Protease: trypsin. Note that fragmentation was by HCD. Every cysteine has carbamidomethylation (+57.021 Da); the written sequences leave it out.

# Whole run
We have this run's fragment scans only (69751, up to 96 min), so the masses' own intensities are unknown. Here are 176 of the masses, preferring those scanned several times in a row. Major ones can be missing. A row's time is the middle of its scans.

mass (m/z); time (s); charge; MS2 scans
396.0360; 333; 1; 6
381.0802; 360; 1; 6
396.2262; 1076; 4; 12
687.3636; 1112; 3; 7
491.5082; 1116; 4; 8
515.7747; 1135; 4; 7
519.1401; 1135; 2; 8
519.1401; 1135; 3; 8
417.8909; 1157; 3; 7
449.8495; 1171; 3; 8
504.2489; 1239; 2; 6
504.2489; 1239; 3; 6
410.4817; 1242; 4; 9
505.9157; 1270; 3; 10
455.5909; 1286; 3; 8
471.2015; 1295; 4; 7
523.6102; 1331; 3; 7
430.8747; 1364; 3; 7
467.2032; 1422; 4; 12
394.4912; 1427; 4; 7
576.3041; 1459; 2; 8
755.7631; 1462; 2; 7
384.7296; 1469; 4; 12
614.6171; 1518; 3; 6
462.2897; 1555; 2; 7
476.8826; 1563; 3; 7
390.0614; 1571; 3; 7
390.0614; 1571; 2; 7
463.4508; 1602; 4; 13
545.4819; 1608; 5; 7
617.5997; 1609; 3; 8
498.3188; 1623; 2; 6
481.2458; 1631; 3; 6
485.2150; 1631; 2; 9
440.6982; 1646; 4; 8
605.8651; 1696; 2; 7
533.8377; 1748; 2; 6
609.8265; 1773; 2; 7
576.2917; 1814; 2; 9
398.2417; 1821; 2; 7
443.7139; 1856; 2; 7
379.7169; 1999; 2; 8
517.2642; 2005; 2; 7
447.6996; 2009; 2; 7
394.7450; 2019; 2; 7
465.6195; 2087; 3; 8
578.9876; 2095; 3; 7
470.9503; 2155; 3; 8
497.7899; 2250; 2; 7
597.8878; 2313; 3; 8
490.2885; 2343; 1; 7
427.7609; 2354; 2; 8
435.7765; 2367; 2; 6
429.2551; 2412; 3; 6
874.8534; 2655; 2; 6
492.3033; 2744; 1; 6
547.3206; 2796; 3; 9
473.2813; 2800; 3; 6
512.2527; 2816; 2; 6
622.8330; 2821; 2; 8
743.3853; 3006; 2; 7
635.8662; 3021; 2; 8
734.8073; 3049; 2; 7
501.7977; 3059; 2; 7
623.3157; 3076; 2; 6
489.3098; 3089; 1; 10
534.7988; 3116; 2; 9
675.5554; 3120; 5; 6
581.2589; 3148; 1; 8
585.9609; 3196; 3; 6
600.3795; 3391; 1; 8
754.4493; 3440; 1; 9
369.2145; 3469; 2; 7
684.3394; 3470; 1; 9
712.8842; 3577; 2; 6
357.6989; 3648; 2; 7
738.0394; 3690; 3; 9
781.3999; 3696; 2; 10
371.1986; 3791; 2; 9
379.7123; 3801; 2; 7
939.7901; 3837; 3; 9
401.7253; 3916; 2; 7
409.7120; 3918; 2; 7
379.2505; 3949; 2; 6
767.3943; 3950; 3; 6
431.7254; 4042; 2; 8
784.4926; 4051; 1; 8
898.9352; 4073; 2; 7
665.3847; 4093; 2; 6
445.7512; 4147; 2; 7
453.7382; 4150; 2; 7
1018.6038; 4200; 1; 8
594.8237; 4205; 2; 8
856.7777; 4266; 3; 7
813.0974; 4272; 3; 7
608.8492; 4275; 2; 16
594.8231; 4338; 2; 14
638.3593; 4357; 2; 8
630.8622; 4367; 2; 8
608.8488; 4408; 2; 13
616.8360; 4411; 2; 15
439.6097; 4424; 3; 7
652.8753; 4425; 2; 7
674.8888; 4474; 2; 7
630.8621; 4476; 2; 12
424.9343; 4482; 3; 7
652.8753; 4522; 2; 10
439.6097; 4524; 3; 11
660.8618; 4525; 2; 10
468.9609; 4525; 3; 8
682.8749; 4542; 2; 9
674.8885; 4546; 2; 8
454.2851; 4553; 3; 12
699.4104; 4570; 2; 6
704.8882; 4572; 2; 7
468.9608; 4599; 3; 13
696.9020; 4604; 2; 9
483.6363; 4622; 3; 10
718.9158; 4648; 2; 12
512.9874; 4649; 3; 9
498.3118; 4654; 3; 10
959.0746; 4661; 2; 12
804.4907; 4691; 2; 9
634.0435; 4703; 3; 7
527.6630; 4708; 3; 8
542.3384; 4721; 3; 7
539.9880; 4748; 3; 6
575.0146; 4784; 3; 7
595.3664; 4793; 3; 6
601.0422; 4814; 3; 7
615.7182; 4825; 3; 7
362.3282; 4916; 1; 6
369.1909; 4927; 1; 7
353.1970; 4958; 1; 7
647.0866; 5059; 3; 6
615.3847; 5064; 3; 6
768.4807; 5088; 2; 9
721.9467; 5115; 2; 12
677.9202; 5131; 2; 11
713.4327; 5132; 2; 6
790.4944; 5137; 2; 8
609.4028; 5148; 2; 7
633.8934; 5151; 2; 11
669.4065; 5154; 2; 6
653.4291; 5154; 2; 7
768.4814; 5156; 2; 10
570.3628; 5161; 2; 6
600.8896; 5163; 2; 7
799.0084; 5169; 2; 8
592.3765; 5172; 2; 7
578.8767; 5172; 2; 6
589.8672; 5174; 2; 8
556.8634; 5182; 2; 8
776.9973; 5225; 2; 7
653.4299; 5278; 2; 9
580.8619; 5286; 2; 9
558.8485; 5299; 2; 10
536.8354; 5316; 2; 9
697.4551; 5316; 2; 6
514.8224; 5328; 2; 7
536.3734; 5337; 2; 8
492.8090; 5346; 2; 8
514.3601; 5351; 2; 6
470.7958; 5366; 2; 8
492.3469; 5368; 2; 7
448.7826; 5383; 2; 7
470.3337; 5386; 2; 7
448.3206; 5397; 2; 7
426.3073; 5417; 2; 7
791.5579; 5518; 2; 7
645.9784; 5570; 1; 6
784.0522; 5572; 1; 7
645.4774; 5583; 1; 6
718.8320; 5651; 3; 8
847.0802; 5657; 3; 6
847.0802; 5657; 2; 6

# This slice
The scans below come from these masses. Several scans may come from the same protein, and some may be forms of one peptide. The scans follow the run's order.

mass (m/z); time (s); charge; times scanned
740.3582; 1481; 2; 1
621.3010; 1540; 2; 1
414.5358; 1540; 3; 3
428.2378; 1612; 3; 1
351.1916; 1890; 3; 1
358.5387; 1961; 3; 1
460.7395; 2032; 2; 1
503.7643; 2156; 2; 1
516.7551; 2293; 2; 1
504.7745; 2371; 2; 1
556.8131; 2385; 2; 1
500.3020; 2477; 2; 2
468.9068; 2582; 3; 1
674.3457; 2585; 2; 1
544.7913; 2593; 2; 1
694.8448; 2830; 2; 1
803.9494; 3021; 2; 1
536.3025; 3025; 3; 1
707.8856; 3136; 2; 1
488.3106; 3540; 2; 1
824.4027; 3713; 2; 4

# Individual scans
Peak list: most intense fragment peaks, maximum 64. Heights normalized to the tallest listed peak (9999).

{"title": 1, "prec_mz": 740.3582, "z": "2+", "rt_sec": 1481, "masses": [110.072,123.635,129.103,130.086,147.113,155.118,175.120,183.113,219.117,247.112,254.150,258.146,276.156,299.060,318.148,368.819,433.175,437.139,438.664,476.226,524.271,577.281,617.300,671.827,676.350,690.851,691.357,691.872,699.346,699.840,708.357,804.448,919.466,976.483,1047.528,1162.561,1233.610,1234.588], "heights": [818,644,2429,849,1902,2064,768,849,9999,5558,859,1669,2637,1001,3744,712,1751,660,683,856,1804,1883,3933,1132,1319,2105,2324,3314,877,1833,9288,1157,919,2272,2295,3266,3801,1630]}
Leading candidate: M(+15.99)VADAGDKVTAEEK
Confidence: 99%
Close rivals: none
Marked peaks:
m/z 129.103: y1-H2O
m/z 130.086: y1-NH3
m/z 147.113: y1
m/z 183.113: b2-CH4SO
m/z 219.117: a2
m/z 247.112: b2
m/z 254.150: b3-CH4SO
m/z 258.146: y2-H2O
m/z 276.156: y2
m/z 318.148: b3
m/z 433.175: b4
m/z 476.226: y4
m/z 524.271: y10(2+)
m/z 577.281: y5
m/z 617.300: y12(2+)
m/z 676.350: y6
m/z 708.357: parent-CH4SO(2+)
m/z 804.448: y7
m/z 919.466: y8
m/z 976.483: y9
m/z 1047.528: y10
m/z 1162.561: y11
m/z 1233.610: y12

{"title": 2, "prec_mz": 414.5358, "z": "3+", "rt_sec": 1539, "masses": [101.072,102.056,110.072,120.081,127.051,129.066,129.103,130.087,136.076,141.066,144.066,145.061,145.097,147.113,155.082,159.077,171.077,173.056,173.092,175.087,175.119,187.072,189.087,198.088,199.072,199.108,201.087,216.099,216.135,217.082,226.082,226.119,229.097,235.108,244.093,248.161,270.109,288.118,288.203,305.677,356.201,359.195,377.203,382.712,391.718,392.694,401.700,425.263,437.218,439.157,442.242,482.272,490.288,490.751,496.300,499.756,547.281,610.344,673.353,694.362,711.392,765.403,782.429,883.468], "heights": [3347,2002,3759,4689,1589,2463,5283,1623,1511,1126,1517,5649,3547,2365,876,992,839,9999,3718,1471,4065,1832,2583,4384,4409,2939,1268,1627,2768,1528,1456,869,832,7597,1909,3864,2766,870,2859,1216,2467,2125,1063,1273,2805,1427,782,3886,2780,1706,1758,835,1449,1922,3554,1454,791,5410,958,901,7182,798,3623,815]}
Leading candidate: N(+0.98)GADTATNAHLR
Confidence: 98%
Close rivals: none
Marked peaks:
m/z 101.072: int. GA-CO
m/z 110.072: imm. H
m/z 129.066: int. GA
m/z 145.061: a2
m/z 145.097: int. TA-CO
m/z 155.082: int. TA-H2O
m/z 159.077: int. AD-CO
m/z 173.056: b2
m/z 173.092: int. TA
m/z 175.119: y1
m/z 187.072: int. AD
m/z 189.087: int. DT-CO
m/z 199.072: int. DT-H2O
m/z 216.099: a3
m/z 217.082: int. DT
m/z 226.082: b3-H2O
m/z 244.093: b3
m/z 270.109: int. ADT-H2O
m/z 288.118: int. ADT
m/z 288.203: y2
m/z 305.677: y5(2+)
m/z 356.201: y6(2+)
m/z 382.712: y7-H2O(2+)
m/z 391.718: y7(2+)
m/z 425.263: y3
m/z 442.242: y8(2+)
m/z 490.751: y9-H2O(2+)
m/z 496.300: y4
m/z 499.756: y9(2+)
m/z 610.344: y5
m/z 694.362: y6-NH3
m/z 711.392: y6
m/z 765.403: y7-NH3
m/z 782.429: y7

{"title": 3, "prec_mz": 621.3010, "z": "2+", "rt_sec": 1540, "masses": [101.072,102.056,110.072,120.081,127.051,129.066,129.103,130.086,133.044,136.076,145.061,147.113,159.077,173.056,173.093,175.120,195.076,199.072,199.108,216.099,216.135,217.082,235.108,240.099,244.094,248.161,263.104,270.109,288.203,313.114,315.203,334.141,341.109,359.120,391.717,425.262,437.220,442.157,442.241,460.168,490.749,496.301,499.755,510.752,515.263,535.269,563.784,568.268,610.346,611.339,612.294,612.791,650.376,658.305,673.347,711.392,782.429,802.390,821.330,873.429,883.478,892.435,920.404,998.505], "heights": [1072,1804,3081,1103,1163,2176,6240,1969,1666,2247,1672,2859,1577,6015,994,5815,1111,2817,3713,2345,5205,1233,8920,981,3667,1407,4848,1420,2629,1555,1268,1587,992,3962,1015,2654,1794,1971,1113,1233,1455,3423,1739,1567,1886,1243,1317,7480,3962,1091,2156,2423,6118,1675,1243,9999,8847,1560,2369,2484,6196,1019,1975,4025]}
Same neutral mass as scan 2, at another charge and at about the same time. The peaks in common include that scan's y3, y4, y5, y6, y7, y7(2+), y8(2+) and y9(2+).
Leading candidate: N(+0.98)GADTATNAHLR
Confidence: 99%
Close rivals: none
Marked peaks:
m/z 101.072: int. GA-CO
m/z 110.072: imm. H
m/z 129.066: int. GA
m/z 145.061: a2
m/z 173.056: b2
m/z 173.093: int. TA
m/z 175.120: y1
m/z 199.072: int. DT-H2O
m/z 216.099: a3
m/z 217.082: int. DT
m/z 244.094: b3
m/z 288.203: y2
m/z 341.109: b4-H2O
m/z 359.120: b4
m/z 391.717: y7(2+)
m/z 425.262: y3
m/z 442.157: b5-H2O
m/z 442.241: y8(2+)
m/z 460.168: b5
m/z 490.749: y9-H2O(2+)
m/z 496.301: y4
m/z 499.755: y9(2+)
m/z 535.269: y10(2+)
m/z 563.784: y11(2+)
m/z 610.346: y5
m/z 612.294: parent-H2O(2+)
m/z 612.791: parent-NH3(2+)
m/z 711.392: y6
m/z 782.429: y7
m/z 883.478: y8
m/z 998.505: y9

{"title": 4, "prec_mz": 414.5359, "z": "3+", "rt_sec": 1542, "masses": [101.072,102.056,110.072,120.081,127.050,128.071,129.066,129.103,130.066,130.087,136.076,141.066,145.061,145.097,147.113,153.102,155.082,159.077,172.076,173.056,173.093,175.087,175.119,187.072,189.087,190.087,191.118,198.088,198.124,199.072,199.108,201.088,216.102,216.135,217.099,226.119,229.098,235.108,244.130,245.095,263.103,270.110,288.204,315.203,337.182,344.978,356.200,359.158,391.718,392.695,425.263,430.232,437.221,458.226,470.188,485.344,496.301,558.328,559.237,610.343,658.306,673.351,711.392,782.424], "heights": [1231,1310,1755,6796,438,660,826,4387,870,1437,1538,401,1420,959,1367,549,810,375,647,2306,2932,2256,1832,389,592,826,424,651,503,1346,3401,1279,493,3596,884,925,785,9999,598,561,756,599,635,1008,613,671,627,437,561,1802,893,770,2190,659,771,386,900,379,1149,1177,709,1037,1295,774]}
The same precursor as scan 2 and at about the same time. The peaks in common include that scan's y2, y3, y4, y5, y6, y6(2+), y7 and y7(2+).
Leading candidate: N(+0.98)GADTATNAHLR
Confidence: 95%
Close rivals: none
Marked peaks:
m/z 110.072: imm. H
m/z 145.061: a2
m/z 173.056: b2
m/z 175.119: y1
m/z 216.102: a3
m/z 288.204: y2
m/z 356.200: y6(2+)
m/z 391.718: y7(2+)
m/z 425.263: y3
m/z 496.301: y4
m/z 610.343: y5
m/z 711.392: y6
m/z 782.424: y7

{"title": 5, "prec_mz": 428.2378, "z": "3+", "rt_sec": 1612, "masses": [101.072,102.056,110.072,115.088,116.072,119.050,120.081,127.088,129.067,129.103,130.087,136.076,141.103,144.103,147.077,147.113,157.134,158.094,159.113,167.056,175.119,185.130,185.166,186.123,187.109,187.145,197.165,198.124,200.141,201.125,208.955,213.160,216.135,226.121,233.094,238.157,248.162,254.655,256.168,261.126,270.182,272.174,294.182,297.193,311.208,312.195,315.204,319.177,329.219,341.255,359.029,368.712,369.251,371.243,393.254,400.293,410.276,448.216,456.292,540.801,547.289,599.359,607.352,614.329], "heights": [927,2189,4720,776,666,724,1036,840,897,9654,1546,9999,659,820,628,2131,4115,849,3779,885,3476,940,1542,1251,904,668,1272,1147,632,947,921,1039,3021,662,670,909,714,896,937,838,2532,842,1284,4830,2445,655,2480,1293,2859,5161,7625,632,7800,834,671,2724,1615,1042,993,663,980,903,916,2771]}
Leading candidate: RTLHEVVSGER
Confidence: 90%
Close rivals: none
Marked peaks:
m/z 102.056: imm. E
m/z 110.072: imm. H
m/z 158.094: y1-NH3
m/z 175.119: y1
m/z 186.123: b3(2+)
m/z 254.655: b4(2+)
m/z 319.177: b5(2+)
m/z 368.712: b6(2+)
m/z 371.243: b3
m/z 448.216: y4
m/z 547.289: y5

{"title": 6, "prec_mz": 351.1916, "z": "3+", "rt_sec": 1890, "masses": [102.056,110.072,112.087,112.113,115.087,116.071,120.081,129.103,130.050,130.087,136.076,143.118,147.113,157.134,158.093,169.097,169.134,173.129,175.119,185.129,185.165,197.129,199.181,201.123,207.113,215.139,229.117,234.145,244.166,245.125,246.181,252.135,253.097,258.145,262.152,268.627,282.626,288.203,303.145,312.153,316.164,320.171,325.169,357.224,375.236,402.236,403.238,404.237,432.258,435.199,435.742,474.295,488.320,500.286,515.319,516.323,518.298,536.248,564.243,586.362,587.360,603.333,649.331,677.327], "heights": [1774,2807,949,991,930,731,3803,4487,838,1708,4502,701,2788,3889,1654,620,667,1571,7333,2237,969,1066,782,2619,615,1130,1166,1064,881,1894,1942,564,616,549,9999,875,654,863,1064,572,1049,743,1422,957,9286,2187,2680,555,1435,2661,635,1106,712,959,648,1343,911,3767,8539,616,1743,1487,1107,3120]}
Leading candidate: YRDELISR
Confidence: 99%
Close rivals: none
Marked peaks:
m/z 102.056: imm. E
m/z 112.087: imm. R-NH3
m/z 136.076: imm. Y
m/z 158.093: y1-NH3
m/z 173.129: int. IS-CO
m/z 175.119: y1
m/z 201.123: int. IS
m/z 245.125: y2-NH3
m/z 262.152: y2
m/z 282.626: b4(2+)
m/z 303.145: b2-NH3
m/z 320.171: b2
m/z 357.224: y3-H2O
m/z 375.236: y3
m/z 435.199: b3
m/z 435.742: y7-H2O(2+)
m/z 488.320: y4
m/z 536.248: a4
m/z 564.243: b4
m/z 649.331: a5
m/z 677.327: b5

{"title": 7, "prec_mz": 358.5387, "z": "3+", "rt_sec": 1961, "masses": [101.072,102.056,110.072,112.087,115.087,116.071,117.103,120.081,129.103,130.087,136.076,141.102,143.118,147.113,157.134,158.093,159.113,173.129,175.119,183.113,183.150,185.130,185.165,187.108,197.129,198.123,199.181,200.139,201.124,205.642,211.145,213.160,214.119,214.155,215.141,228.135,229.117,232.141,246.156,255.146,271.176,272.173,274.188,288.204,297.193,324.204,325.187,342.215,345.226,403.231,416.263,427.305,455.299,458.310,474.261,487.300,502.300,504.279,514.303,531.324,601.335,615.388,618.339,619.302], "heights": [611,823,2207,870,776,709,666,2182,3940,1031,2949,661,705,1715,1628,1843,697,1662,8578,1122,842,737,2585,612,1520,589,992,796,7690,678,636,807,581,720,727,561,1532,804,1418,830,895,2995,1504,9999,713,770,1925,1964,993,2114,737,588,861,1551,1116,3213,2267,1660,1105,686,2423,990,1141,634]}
Leading candidate: KVNIDTDLR
Confidence: 99%
Close rivals: none
Marked peaks:
m/z 112.087: imm. R-NH3
m/z 158.093: y1-NH3
m/z 175.119: y1
m/z 211.145: b2-NH3
m/z 271.176: y2-NH3
m/z 288.204: y2
m/z 324.204: b3-H2O
m/z 325.187: b3-NH3
m/z 342.215: b3
m/z 403.231: y3
m/z 427.305: a4
m/z 455.299: b4
m/z 504.279: y4
m/z 619.302: y5

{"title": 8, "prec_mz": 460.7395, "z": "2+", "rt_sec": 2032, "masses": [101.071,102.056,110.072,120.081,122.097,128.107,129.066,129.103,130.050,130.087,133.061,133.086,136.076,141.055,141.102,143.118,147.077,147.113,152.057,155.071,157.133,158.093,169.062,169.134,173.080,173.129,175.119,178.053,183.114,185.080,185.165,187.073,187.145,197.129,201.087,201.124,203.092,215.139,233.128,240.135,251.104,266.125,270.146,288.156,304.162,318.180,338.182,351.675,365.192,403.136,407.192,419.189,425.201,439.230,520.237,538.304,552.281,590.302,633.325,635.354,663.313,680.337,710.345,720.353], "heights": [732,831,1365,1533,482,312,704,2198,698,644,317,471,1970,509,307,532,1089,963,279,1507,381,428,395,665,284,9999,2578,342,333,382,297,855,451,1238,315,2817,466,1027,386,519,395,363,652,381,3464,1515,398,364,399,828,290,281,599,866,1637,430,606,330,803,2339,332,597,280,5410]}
Leading candidate: SLSITDER
Confidence: 99%
Close rivals: none
Marked peaks:
m/z 102.056: imm. E
m/z 158.093: y1-NH3
m/z 173.129: a2
m/z 175.119: y1
m/z 183.114: b2-H2O
m/z 187.145: int. IT-CO
m/z 197.129: int. IT-H2O
m/z 201.124: b2
m/z 215.139: int. IT
m/z 270.146: b3-H2O
m/z 288.156: b3
m/z 304.162: y2
m/z 351.675: y6-H2O(2+)
m/z 419.189: y3
m/z 520.237: y4
m/z 633.325: y5
m/z 720.353: y6

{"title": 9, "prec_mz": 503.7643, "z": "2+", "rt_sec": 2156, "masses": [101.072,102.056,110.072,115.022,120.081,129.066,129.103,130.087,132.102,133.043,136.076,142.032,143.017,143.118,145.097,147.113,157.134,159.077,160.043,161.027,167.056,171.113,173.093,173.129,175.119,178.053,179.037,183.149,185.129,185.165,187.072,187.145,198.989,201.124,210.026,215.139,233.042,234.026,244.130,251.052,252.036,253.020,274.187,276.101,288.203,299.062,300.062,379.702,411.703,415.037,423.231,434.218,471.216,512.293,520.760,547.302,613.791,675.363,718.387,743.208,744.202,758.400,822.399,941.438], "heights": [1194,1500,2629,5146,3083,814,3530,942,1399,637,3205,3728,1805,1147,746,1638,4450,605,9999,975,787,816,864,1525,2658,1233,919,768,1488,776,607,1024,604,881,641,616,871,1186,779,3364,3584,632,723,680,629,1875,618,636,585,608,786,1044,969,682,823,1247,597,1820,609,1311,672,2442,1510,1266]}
Leading candidate: AIM(+15.99)QLCVR
Confidence: 99%
Close rivals: none
Marked peaks:
m/z 101.072: imm. Q
m/z 133.043: imm. C(cam)
m/z 157.134: a2
m/z 175.119: y1
m/z 185.129: b2
m/z 274.187: y2
m/z 379.702: y6-CH4SO(2+)
m/z 411.703: y6(2+)
m/z 434.218: y3
m/z 547.302: y4
m/z 675.363: y5
m/z 758.400: y6-CH4SO
m/z 822.399: y6

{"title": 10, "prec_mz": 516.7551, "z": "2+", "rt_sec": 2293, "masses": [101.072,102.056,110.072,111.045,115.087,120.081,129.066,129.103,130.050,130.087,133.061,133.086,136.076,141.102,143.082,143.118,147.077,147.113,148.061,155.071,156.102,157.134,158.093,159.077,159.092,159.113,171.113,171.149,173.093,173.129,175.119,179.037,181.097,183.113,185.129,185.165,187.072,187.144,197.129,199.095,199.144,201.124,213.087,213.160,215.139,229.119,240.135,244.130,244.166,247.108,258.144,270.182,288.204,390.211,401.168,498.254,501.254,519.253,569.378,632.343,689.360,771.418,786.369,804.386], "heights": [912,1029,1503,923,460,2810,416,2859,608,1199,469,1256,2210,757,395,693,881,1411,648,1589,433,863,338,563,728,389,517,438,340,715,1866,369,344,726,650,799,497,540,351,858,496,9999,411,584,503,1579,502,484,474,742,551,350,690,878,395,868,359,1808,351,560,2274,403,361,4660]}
Leading candidate: DIDGLETNR
Confidence: 99%
Close rivals: none
Marked peaks:
m/z 102.056: imm. E
m/z 158.093: y1-NH3
m/z 175.119: y1
m/z 201.124: a2
m/z 229.119: b2
m/z 390.211: y3
m/z 401.168: b4
m/z 519.253: y4
m/z 632.343: y5
m/z 689.360: y6
m/z 786.369: y7-H2O
m/z 804.386: y7

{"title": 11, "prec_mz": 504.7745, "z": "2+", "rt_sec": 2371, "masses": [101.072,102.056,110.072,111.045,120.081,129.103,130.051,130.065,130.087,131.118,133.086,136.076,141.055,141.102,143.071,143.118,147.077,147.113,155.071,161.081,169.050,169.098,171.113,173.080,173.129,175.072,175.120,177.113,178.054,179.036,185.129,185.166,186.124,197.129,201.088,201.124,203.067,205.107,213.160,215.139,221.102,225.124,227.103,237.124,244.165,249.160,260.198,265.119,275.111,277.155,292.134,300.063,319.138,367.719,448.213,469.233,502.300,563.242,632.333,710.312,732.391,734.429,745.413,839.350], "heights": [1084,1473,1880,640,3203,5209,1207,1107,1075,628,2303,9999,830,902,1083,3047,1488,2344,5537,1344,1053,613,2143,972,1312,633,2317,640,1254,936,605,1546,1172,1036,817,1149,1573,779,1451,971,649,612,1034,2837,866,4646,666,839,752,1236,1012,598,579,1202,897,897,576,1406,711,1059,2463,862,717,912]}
Leading candidate: YLTENAGKL
Confidence: 25%
Close rivals: none
Marked peaks:
m/z 102.056: imm. E
m/z 136.076: imm. Y
m/z 249.160: a2
m/z 260.198: y2
m/z 277.155: b2
m/z 502.300: y5
m/z 732.391: y7

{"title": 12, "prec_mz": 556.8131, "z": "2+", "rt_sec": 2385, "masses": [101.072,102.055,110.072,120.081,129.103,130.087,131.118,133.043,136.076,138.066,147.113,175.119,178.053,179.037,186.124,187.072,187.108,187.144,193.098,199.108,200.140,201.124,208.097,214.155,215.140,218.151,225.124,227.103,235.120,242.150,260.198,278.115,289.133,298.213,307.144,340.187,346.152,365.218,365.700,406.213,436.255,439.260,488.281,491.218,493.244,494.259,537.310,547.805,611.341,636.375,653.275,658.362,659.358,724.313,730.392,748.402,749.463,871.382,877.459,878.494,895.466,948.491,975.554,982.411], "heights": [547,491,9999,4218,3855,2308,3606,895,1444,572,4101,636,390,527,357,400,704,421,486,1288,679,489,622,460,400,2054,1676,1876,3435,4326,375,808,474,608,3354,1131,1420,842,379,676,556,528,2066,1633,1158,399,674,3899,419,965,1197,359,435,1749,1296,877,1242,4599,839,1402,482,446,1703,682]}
Leading candidate: HPEIVTAFAK
Confidence: 99%
Close rivals: none
Marked peaks:
m/z 102.055: imm. E
m/z 110.072: imm. H
m/z 120.081: imm. F
m/z 129.103: y1-H2O
m/z 130.087: y1-NH3
m/z 147.113: y1
m/z 199.108: int. PE-CO
m/z 200.140: y2-H2O
m/z 201.124: y2-NH3
m/z 218.151: y2
m/z 227.103: int. PE
m/z 235.120: b2
m/z 340.187: int. PEI
m/z 346.152: b3-H2O
m/z 365.218: y3
m/z 365.700: b7-H2O(2+)
m/z 436.255: y4
m/z 439.260: int. PEIV
m/z 488.281: y9(2+)
m/z 537.310: y5
m/z 547.805: parent-H2O(2+)
m/z 611.341: int. PEIVTA
m/z 636.375: y6
m/z 659.358: b6-H2O
m/z 730.392: b7-H2O
m/z 748.402: b7
m/z 749.463: y7
m/z 877.459: b8-H2O
m/z 878.494: y8
m/z 895.466: b8
m/z 948.491: b9-H2O
m/z 975.554: y9
Probable second peptide in the scan: IQFACSVCK, charge 2, m/z 556.77; its peaks: b2 242.150, y2 307.144, y3 406.213, y4 493.244, y5 653.275, y6 724.313, y7 871.382

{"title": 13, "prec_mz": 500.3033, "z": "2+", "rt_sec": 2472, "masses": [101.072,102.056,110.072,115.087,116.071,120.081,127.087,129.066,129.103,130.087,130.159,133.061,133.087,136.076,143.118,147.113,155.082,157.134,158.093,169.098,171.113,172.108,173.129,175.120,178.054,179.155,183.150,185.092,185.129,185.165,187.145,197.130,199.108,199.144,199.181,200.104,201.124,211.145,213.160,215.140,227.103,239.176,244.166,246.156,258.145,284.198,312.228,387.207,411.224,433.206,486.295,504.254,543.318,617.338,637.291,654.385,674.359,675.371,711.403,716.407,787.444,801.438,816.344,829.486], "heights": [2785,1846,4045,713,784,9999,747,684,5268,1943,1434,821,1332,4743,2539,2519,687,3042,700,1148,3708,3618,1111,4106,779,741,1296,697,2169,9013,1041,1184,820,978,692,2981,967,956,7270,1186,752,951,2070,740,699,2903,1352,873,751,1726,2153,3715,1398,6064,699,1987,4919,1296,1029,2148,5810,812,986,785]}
Leading candidate: VALVLGSGGAR
Confidence: 99%
Close rivals: none
Marked peaks:
m/z 143.118: a2
m/z 158.093: y1-NH3
m/z 171.113: b2
m/z 175.120: y1
m/z 246.156: y2
m/z 284.198: b3
m/z 504.254: y6
m/z 617.338: y7
m/z 716.407: y8
m/z 829.486: y9

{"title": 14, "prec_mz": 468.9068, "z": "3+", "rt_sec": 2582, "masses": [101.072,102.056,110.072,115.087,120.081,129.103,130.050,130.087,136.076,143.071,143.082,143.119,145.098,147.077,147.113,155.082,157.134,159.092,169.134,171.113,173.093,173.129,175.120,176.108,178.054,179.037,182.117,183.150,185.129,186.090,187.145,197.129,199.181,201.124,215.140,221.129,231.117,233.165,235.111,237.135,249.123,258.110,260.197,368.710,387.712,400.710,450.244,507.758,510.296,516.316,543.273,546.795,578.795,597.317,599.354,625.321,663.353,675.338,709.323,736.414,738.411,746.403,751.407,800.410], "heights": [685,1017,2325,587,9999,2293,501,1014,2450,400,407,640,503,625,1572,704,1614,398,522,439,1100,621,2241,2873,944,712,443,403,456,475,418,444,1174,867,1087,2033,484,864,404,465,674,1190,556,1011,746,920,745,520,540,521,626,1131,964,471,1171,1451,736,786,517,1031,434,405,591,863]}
Leading candidate: FTAADVHM(+15.99)EVLR
Confidence: 99%
Close rivals: none
Marked peaks:
m/z 102.056: imm. E
m/z 110.072: imm. H
m/z 120.081: imm. F
m/z 175.120: y1
m/z 221.129: a2
m/z 249.123: b2
m/z 258.110: int. AAD
m/z 368.710: y6-CH4SO(2+)
m/z 400.710: y6(2+)
m/z 450.244: y7(2+)
m/z 507.758: y8(2+)
m/z 516.316: y4
m/z 543.273: y9(2+)
m/z 546.795: y10-CH4SO(2+)
m/z 578.795: y10(2+)
m/z 599.354: y5-CH4SO
m/z 663.353: y5
m/z 736.414: y6-CH4SO
m/z 800.410: y6

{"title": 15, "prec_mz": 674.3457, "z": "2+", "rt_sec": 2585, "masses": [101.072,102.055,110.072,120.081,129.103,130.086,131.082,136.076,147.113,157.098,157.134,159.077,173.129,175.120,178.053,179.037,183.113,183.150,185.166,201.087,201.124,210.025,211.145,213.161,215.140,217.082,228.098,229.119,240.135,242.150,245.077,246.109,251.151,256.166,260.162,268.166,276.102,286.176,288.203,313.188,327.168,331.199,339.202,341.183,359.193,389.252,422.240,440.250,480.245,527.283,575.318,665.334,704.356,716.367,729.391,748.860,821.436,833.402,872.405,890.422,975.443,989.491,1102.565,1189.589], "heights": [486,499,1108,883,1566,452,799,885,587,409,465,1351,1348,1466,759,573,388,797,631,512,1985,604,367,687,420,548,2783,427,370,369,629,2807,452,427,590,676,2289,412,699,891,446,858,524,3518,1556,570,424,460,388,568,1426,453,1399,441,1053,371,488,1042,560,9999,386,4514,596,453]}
Leading candidate: SASLVGEEGETLR
Confidence: 99%
Close rivals: none
Marked peaks:
m/z 102.055: imm. E
m/z 129.103: int. VG-CO
m/z 131.082: a2
m/z 157.098: int. VG
m/z 159.077: b2
m/z 173.129: int. SL-CO
m/z 175.120: y1
m/z 183.113: int. SL-H2O
m/z 185.166: int. LV-CO
m/z 201.124: int. SL
m/z 213.161: int. LV
m/z 215.140: int. TL
m/z 228.098: b3-H2O
m/z 246.109: b3
m/z 288.203: y2
m/z 331.199: a4
m/z 341.183: b4-H2O
m/z 359.193: b4
m/z 389.252: y3
m/z 440.250: b5-H2O
m/z 575.318: y5
m/z 665.334: parent-H2O(2+)
m/z 704.356: y6
m/z 833.402: y7
m/z 872.405: y8-H2O
m/z 890.422: y8
m/z 989.491: y9
m/z 1102.565: y10

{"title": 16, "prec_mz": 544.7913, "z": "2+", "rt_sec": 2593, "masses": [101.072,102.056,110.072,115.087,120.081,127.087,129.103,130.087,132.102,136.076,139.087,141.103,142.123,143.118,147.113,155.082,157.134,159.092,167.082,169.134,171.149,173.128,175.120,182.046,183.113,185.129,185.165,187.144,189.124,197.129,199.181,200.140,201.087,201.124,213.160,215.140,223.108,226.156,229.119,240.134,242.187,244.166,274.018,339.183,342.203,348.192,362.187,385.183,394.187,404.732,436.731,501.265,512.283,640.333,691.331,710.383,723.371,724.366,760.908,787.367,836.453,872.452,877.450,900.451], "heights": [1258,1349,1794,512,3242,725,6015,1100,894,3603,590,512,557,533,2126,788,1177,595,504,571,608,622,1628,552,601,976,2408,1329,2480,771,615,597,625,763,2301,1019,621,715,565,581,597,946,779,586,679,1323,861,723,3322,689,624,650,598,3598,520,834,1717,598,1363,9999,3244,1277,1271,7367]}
Leading candidate: KPELDGM(+15.99)LVA
Confidence: 35%
Close rivals: none
Marked peaks:
m/z 102.056: imm. E
m/z 189.124: y2
m/z 226.156: b2
m/z 385.183: b7-H2O(2+)
m/z 394.187: b7(2+)
m/z 640.333: b6
m/z 723.371: b7-CH4SO
m/z 787.367: b7
m/z 836.453: b8-CH4SO
m/z 872.452: a8
m/z 900.451: b8

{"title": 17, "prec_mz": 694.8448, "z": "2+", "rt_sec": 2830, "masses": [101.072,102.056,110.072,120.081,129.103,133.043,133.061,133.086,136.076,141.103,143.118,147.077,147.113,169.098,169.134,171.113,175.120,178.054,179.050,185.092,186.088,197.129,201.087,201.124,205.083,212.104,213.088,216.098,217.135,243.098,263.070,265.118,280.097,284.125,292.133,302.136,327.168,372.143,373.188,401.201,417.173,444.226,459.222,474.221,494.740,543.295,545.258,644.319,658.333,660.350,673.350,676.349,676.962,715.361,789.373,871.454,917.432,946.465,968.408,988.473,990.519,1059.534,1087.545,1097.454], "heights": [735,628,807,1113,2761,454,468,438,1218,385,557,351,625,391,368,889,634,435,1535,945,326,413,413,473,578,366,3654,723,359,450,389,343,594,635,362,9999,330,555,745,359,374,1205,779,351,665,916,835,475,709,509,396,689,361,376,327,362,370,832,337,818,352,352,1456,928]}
Leading candidate: TDKEAPFQAVPDA
Confidence: 99%
Close rivals: none
Marked peaks:
m/z 101.072: imm. Q
m/z 102.056: imm. E
m/z 120.081: imm. F
m/z 205.083: y2
m/z 284.125: y3-H2O
m/z 302.136: y3
m/z 327.168: b3-H2O
m/z 373.188: int. PFQ
m/z 401.201: y4
m/z 444.226: int. APFQ
m/z 459.222: b8(2+)
m/z 474.221: b4
m/z 494.740: b9(2+)
m/z 543.295: int. PFQAV
m/z 545.258: b5
m/z 644.319: y12(2+)
m/z 789.373: b7
m/z 917.432: b8
m/z 988.473: b9
m/z 1087.545: b10

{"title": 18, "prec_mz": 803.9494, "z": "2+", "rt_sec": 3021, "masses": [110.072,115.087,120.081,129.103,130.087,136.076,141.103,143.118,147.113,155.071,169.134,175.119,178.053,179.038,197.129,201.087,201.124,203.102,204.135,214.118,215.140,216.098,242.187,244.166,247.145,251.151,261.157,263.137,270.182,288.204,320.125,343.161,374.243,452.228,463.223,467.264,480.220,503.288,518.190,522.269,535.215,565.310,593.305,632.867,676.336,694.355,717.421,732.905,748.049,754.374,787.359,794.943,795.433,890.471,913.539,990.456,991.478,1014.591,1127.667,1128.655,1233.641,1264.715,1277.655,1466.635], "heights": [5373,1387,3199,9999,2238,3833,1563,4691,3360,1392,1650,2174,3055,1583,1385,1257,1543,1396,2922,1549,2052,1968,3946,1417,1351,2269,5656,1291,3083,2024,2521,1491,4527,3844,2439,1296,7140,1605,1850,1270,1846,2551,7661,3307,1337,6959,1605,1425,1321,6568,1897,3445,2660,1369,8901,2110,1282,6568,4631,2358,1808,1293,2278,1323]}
Leading candidate: AAAEHLTPVTLELGGK
Confidence: 99%
Close rivals: none
Marked peaks:
m/z 110.072: imm. H
m/z 115.087: a2
m/z 129.103: y1-H2O
m/z 130.087: y1-NH3
m/z 147.113: y1
m/z 169.134: int. PV-CO
m/z 197.129: int. PV
m/z 201.087: int. AE
m/z 201.124: int. VT
m/z 204.135: y2
m/z 214.118: b3
m/z 215.140: int. LT
m/z 251.151: int. HL
m/z 261.157: y3
m/z 343.161: b4
m/z 374.243: y4
m/z 452.228: a5
m/z 480.220: b5
m/z 503.288: y5
m/z 565.310: a6
m/z 593.305: b6
m/z 632.867: y12(2+)
m/z 676.336: b7-H2O
m/z 694.355: b7
m/z 717.421: y7
m/z 732.905: y14(2+)
m/z 794.943: parent-H2O(2+)
m/z 795.433: parent-NH3(2+)
m/z 890.471: b9
m/z 913.539: y9
m/z 1014.591: y10
m/z 1127.667: y11
m/z 1233.641: b12
m/z 1264.715: y12

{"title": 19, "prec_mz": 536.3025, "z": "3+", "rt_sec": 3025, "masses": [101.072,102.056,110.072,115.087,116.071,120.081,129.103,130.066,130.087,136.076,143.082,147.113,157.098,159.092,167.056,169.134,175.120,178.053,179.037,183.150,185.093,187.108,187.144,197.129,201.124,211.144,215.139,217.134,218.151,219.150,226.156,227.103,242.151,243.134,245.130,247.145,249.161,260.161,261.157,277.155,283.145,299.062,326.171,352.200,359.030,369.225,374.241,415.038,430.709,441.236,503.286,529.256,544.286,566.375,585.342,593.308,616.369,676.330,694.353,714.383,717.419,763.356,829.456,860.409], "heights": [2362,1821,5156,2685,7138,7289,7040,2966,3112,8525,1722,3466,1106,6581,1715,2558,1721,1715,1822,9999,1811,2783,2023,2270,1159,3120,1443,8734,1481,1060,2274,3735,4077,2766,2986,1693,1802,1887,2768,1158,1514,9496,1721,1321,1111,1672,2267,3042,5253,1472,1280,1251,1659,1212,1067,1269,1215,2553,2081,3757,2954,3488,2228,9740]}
The same neutral mass as scan 18, at another charge and at about the same time. The peaks in common include that scan's b6, b7, y1, y3, y4, y5 and y7.
Leading candidate: AAAEHLTPVTLELGGK
Confidence: 99%
Close rivals: none
Marked peaks:
m/z 102.056: imm. E
m/z 110.072: imm. H
m/z 115.087: a2
m/z 129.103: y1-H2O
m/z 130.087: y1-NH3
m/z 143.082: b2
m/z 147.113: y1
m/z 187.108: y2-NH3
m/z 261.157: y3
m/z 374.241: y4
m/z 503.286: y5
m/z 593.308: b6
m/z 616.369: y6
m/z 694.353: b7
m/z 717.419: y7

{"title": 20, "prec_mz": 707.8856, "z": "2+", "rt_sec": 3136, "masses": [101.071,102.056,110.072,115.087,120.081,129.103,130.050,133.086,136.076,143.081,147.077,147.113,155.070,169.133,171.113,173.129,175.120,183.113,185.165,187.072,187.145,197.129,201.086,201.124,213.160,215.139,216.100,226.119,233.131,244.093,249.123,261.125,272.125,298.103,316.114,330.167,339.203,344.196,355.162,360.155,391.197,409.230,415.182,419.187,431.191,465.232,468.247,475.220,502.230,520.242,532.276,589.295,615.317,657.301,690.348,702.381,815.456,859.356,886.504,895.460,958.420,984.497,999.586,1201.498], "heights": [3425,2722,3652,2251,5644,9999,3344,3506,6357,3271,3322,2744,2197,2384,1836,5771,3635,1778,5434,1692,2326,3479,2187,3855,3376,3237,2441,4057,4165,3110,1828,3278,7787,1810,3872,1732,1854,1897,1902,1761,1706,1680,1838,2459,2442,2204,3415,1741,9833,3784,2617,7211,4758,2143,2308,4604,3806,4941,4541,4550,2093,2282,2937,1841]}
Leading candidate: EGEVIAIIGPSGSGK with an M+1 precursor
Confidence: 99%
Close rivals: none
Marked peaks:
m/z 102.056: a1
m/z 129.103: y1-H2O
m/z 147.113: y1
m/z 187.072: b2
m/z 298.103: b3-H2O
m/z 316.114: b3
m/z 415.182: b4
m/z 532.276: y6
m/z 589.295: y7
m/z 702.381: y8
m/z 815.456: y9
m/z 886.504: y10
m/z 999.586: y11

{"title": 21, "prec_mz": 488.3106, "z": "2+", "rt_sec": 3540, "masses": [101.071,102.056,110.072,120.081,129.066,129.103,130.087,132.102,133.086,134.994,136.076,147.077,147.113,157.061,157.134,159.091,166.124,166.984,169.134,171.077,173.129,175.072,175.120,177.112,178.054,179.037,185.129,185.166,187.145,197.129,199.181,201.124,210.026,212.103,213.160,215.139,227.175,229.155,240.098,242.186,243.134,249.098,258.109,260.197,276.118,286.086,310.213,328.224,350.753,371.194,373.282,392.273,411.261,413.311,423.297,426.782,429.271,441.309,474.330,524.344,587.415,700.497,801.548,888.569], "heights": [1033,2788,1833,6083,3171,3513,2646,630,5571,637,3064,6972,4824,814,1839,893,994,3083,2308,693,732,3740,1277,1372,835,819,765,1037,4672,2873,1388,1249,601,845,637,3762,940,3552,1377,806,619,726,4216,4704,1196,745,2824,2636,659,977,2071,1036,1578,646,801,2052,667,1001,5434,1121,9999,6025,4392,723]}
Leading candidate: SSTLITLLK
Confidence: 99%
Close rivals: none
Marked peaks:
m/z 129.103: y1-H2O
m/z 130.087: y1-NH3
m/z 147.077: a2
m/z 147.113: y1
m/z 157.061: b2-H2O
m/z 175.072: b2
m/z 187.145: int. TL-CO
m/z 197.129: int. TL-H2O
m/z 199.181: int. LI-CO
m/z 215.139: int. TL
m/z 227.175: int. LI
m/z 229.155: y4-NH3(2+)
m/z 242.186: y2-H2O
m/z 258.109: b3-H2O
m/z 260.197: y2
m/z 276.118: b3
m/z 310.213: int. TLI-H2O
m/z 328.224: int. TLI
m/z 350.753: y6(2+)
m/z 371.194: b4-H2O
m/z 373.282: y3
m/z 392.273: y7-H2O(2+)
m/z 429.271: int. TLIT
m/z 441.309: int. LITL
m/z 474.330: y4
m/z 587.415: y5
m/z 700.497: y6
m/z 801.548: y7

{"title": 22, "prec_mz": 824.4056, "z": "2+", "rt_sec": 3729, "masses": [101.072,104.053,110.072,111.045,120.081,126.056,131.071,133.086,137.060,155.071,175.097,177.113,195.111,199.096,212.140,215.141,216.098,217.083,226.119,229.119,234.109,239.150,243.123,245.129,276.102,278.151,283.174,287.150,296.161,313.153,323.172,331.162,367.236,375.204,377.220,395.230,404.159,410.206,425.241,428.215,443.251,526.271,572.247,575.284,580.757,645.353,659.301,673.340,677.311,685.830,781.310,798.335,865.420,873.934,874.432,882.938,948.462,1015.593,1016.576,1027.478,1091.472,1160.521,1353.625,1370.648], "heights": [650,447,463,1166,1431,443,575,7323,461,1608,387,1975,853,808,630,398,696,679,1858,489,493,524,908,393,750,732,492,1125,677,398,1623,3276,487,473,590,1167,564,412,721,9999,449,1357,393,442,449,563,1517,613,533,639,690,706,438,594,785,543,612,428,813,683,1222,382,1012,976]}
Leading candidate: LDLTLGDM(+15.99)IPEEER with an M+1 precursor
Confidence: 65%
Close rivals: none
Marked peaks:
m/z 104.053: imm. M
m/z 229.119: b2
m/z 425.241: b4-H2O
m/z 443.251: b4
m/z 659.301: y5
m/z 1091.472: y9

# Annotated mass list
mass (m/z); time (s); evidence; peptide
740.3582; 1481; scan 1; M(+15.99)VADAGDKVTAEEK
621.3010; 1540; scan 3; N(+0.98)GADTATNAHLR
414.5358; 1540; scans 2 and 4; N(+0.98)GADTATNAHLR
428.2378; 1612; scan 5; RTLHEVVSGER
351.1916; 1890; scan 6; YRDELISR
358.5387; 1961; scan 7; KVNIDTDLR
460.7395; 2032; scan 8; SLSITDER
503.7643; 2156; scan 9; AIM(+15.99)QLCVR
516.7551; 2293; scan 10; DIDGLETNR
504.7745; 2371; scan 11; YLTENAGKL (only a guess)
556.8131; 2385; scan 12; HPEIVTAFAK
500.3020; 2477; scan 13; VALVLGSGGAR
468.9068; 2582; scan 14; FTAADVHM(+15.99)EVLR
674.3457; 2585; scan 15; SASLVGEEGETLR
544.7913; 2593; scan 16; KPELDGM(+15.99)LVA (only a guess)
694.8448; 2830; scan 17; TDKEAPFQAVPDA
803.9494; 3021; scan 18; AAAEHLTPVTLELGGK
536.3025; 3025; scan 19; AAAEHLTPVTLELGGK
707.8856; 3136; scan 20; EGEVIAIIGPSGSGK with an M+1 precursor
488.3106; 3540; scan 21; SSTLITLLK
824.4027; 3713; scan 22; LDLTLGDM(+15.99)IPEEER with an M+1 precursor (uncertain)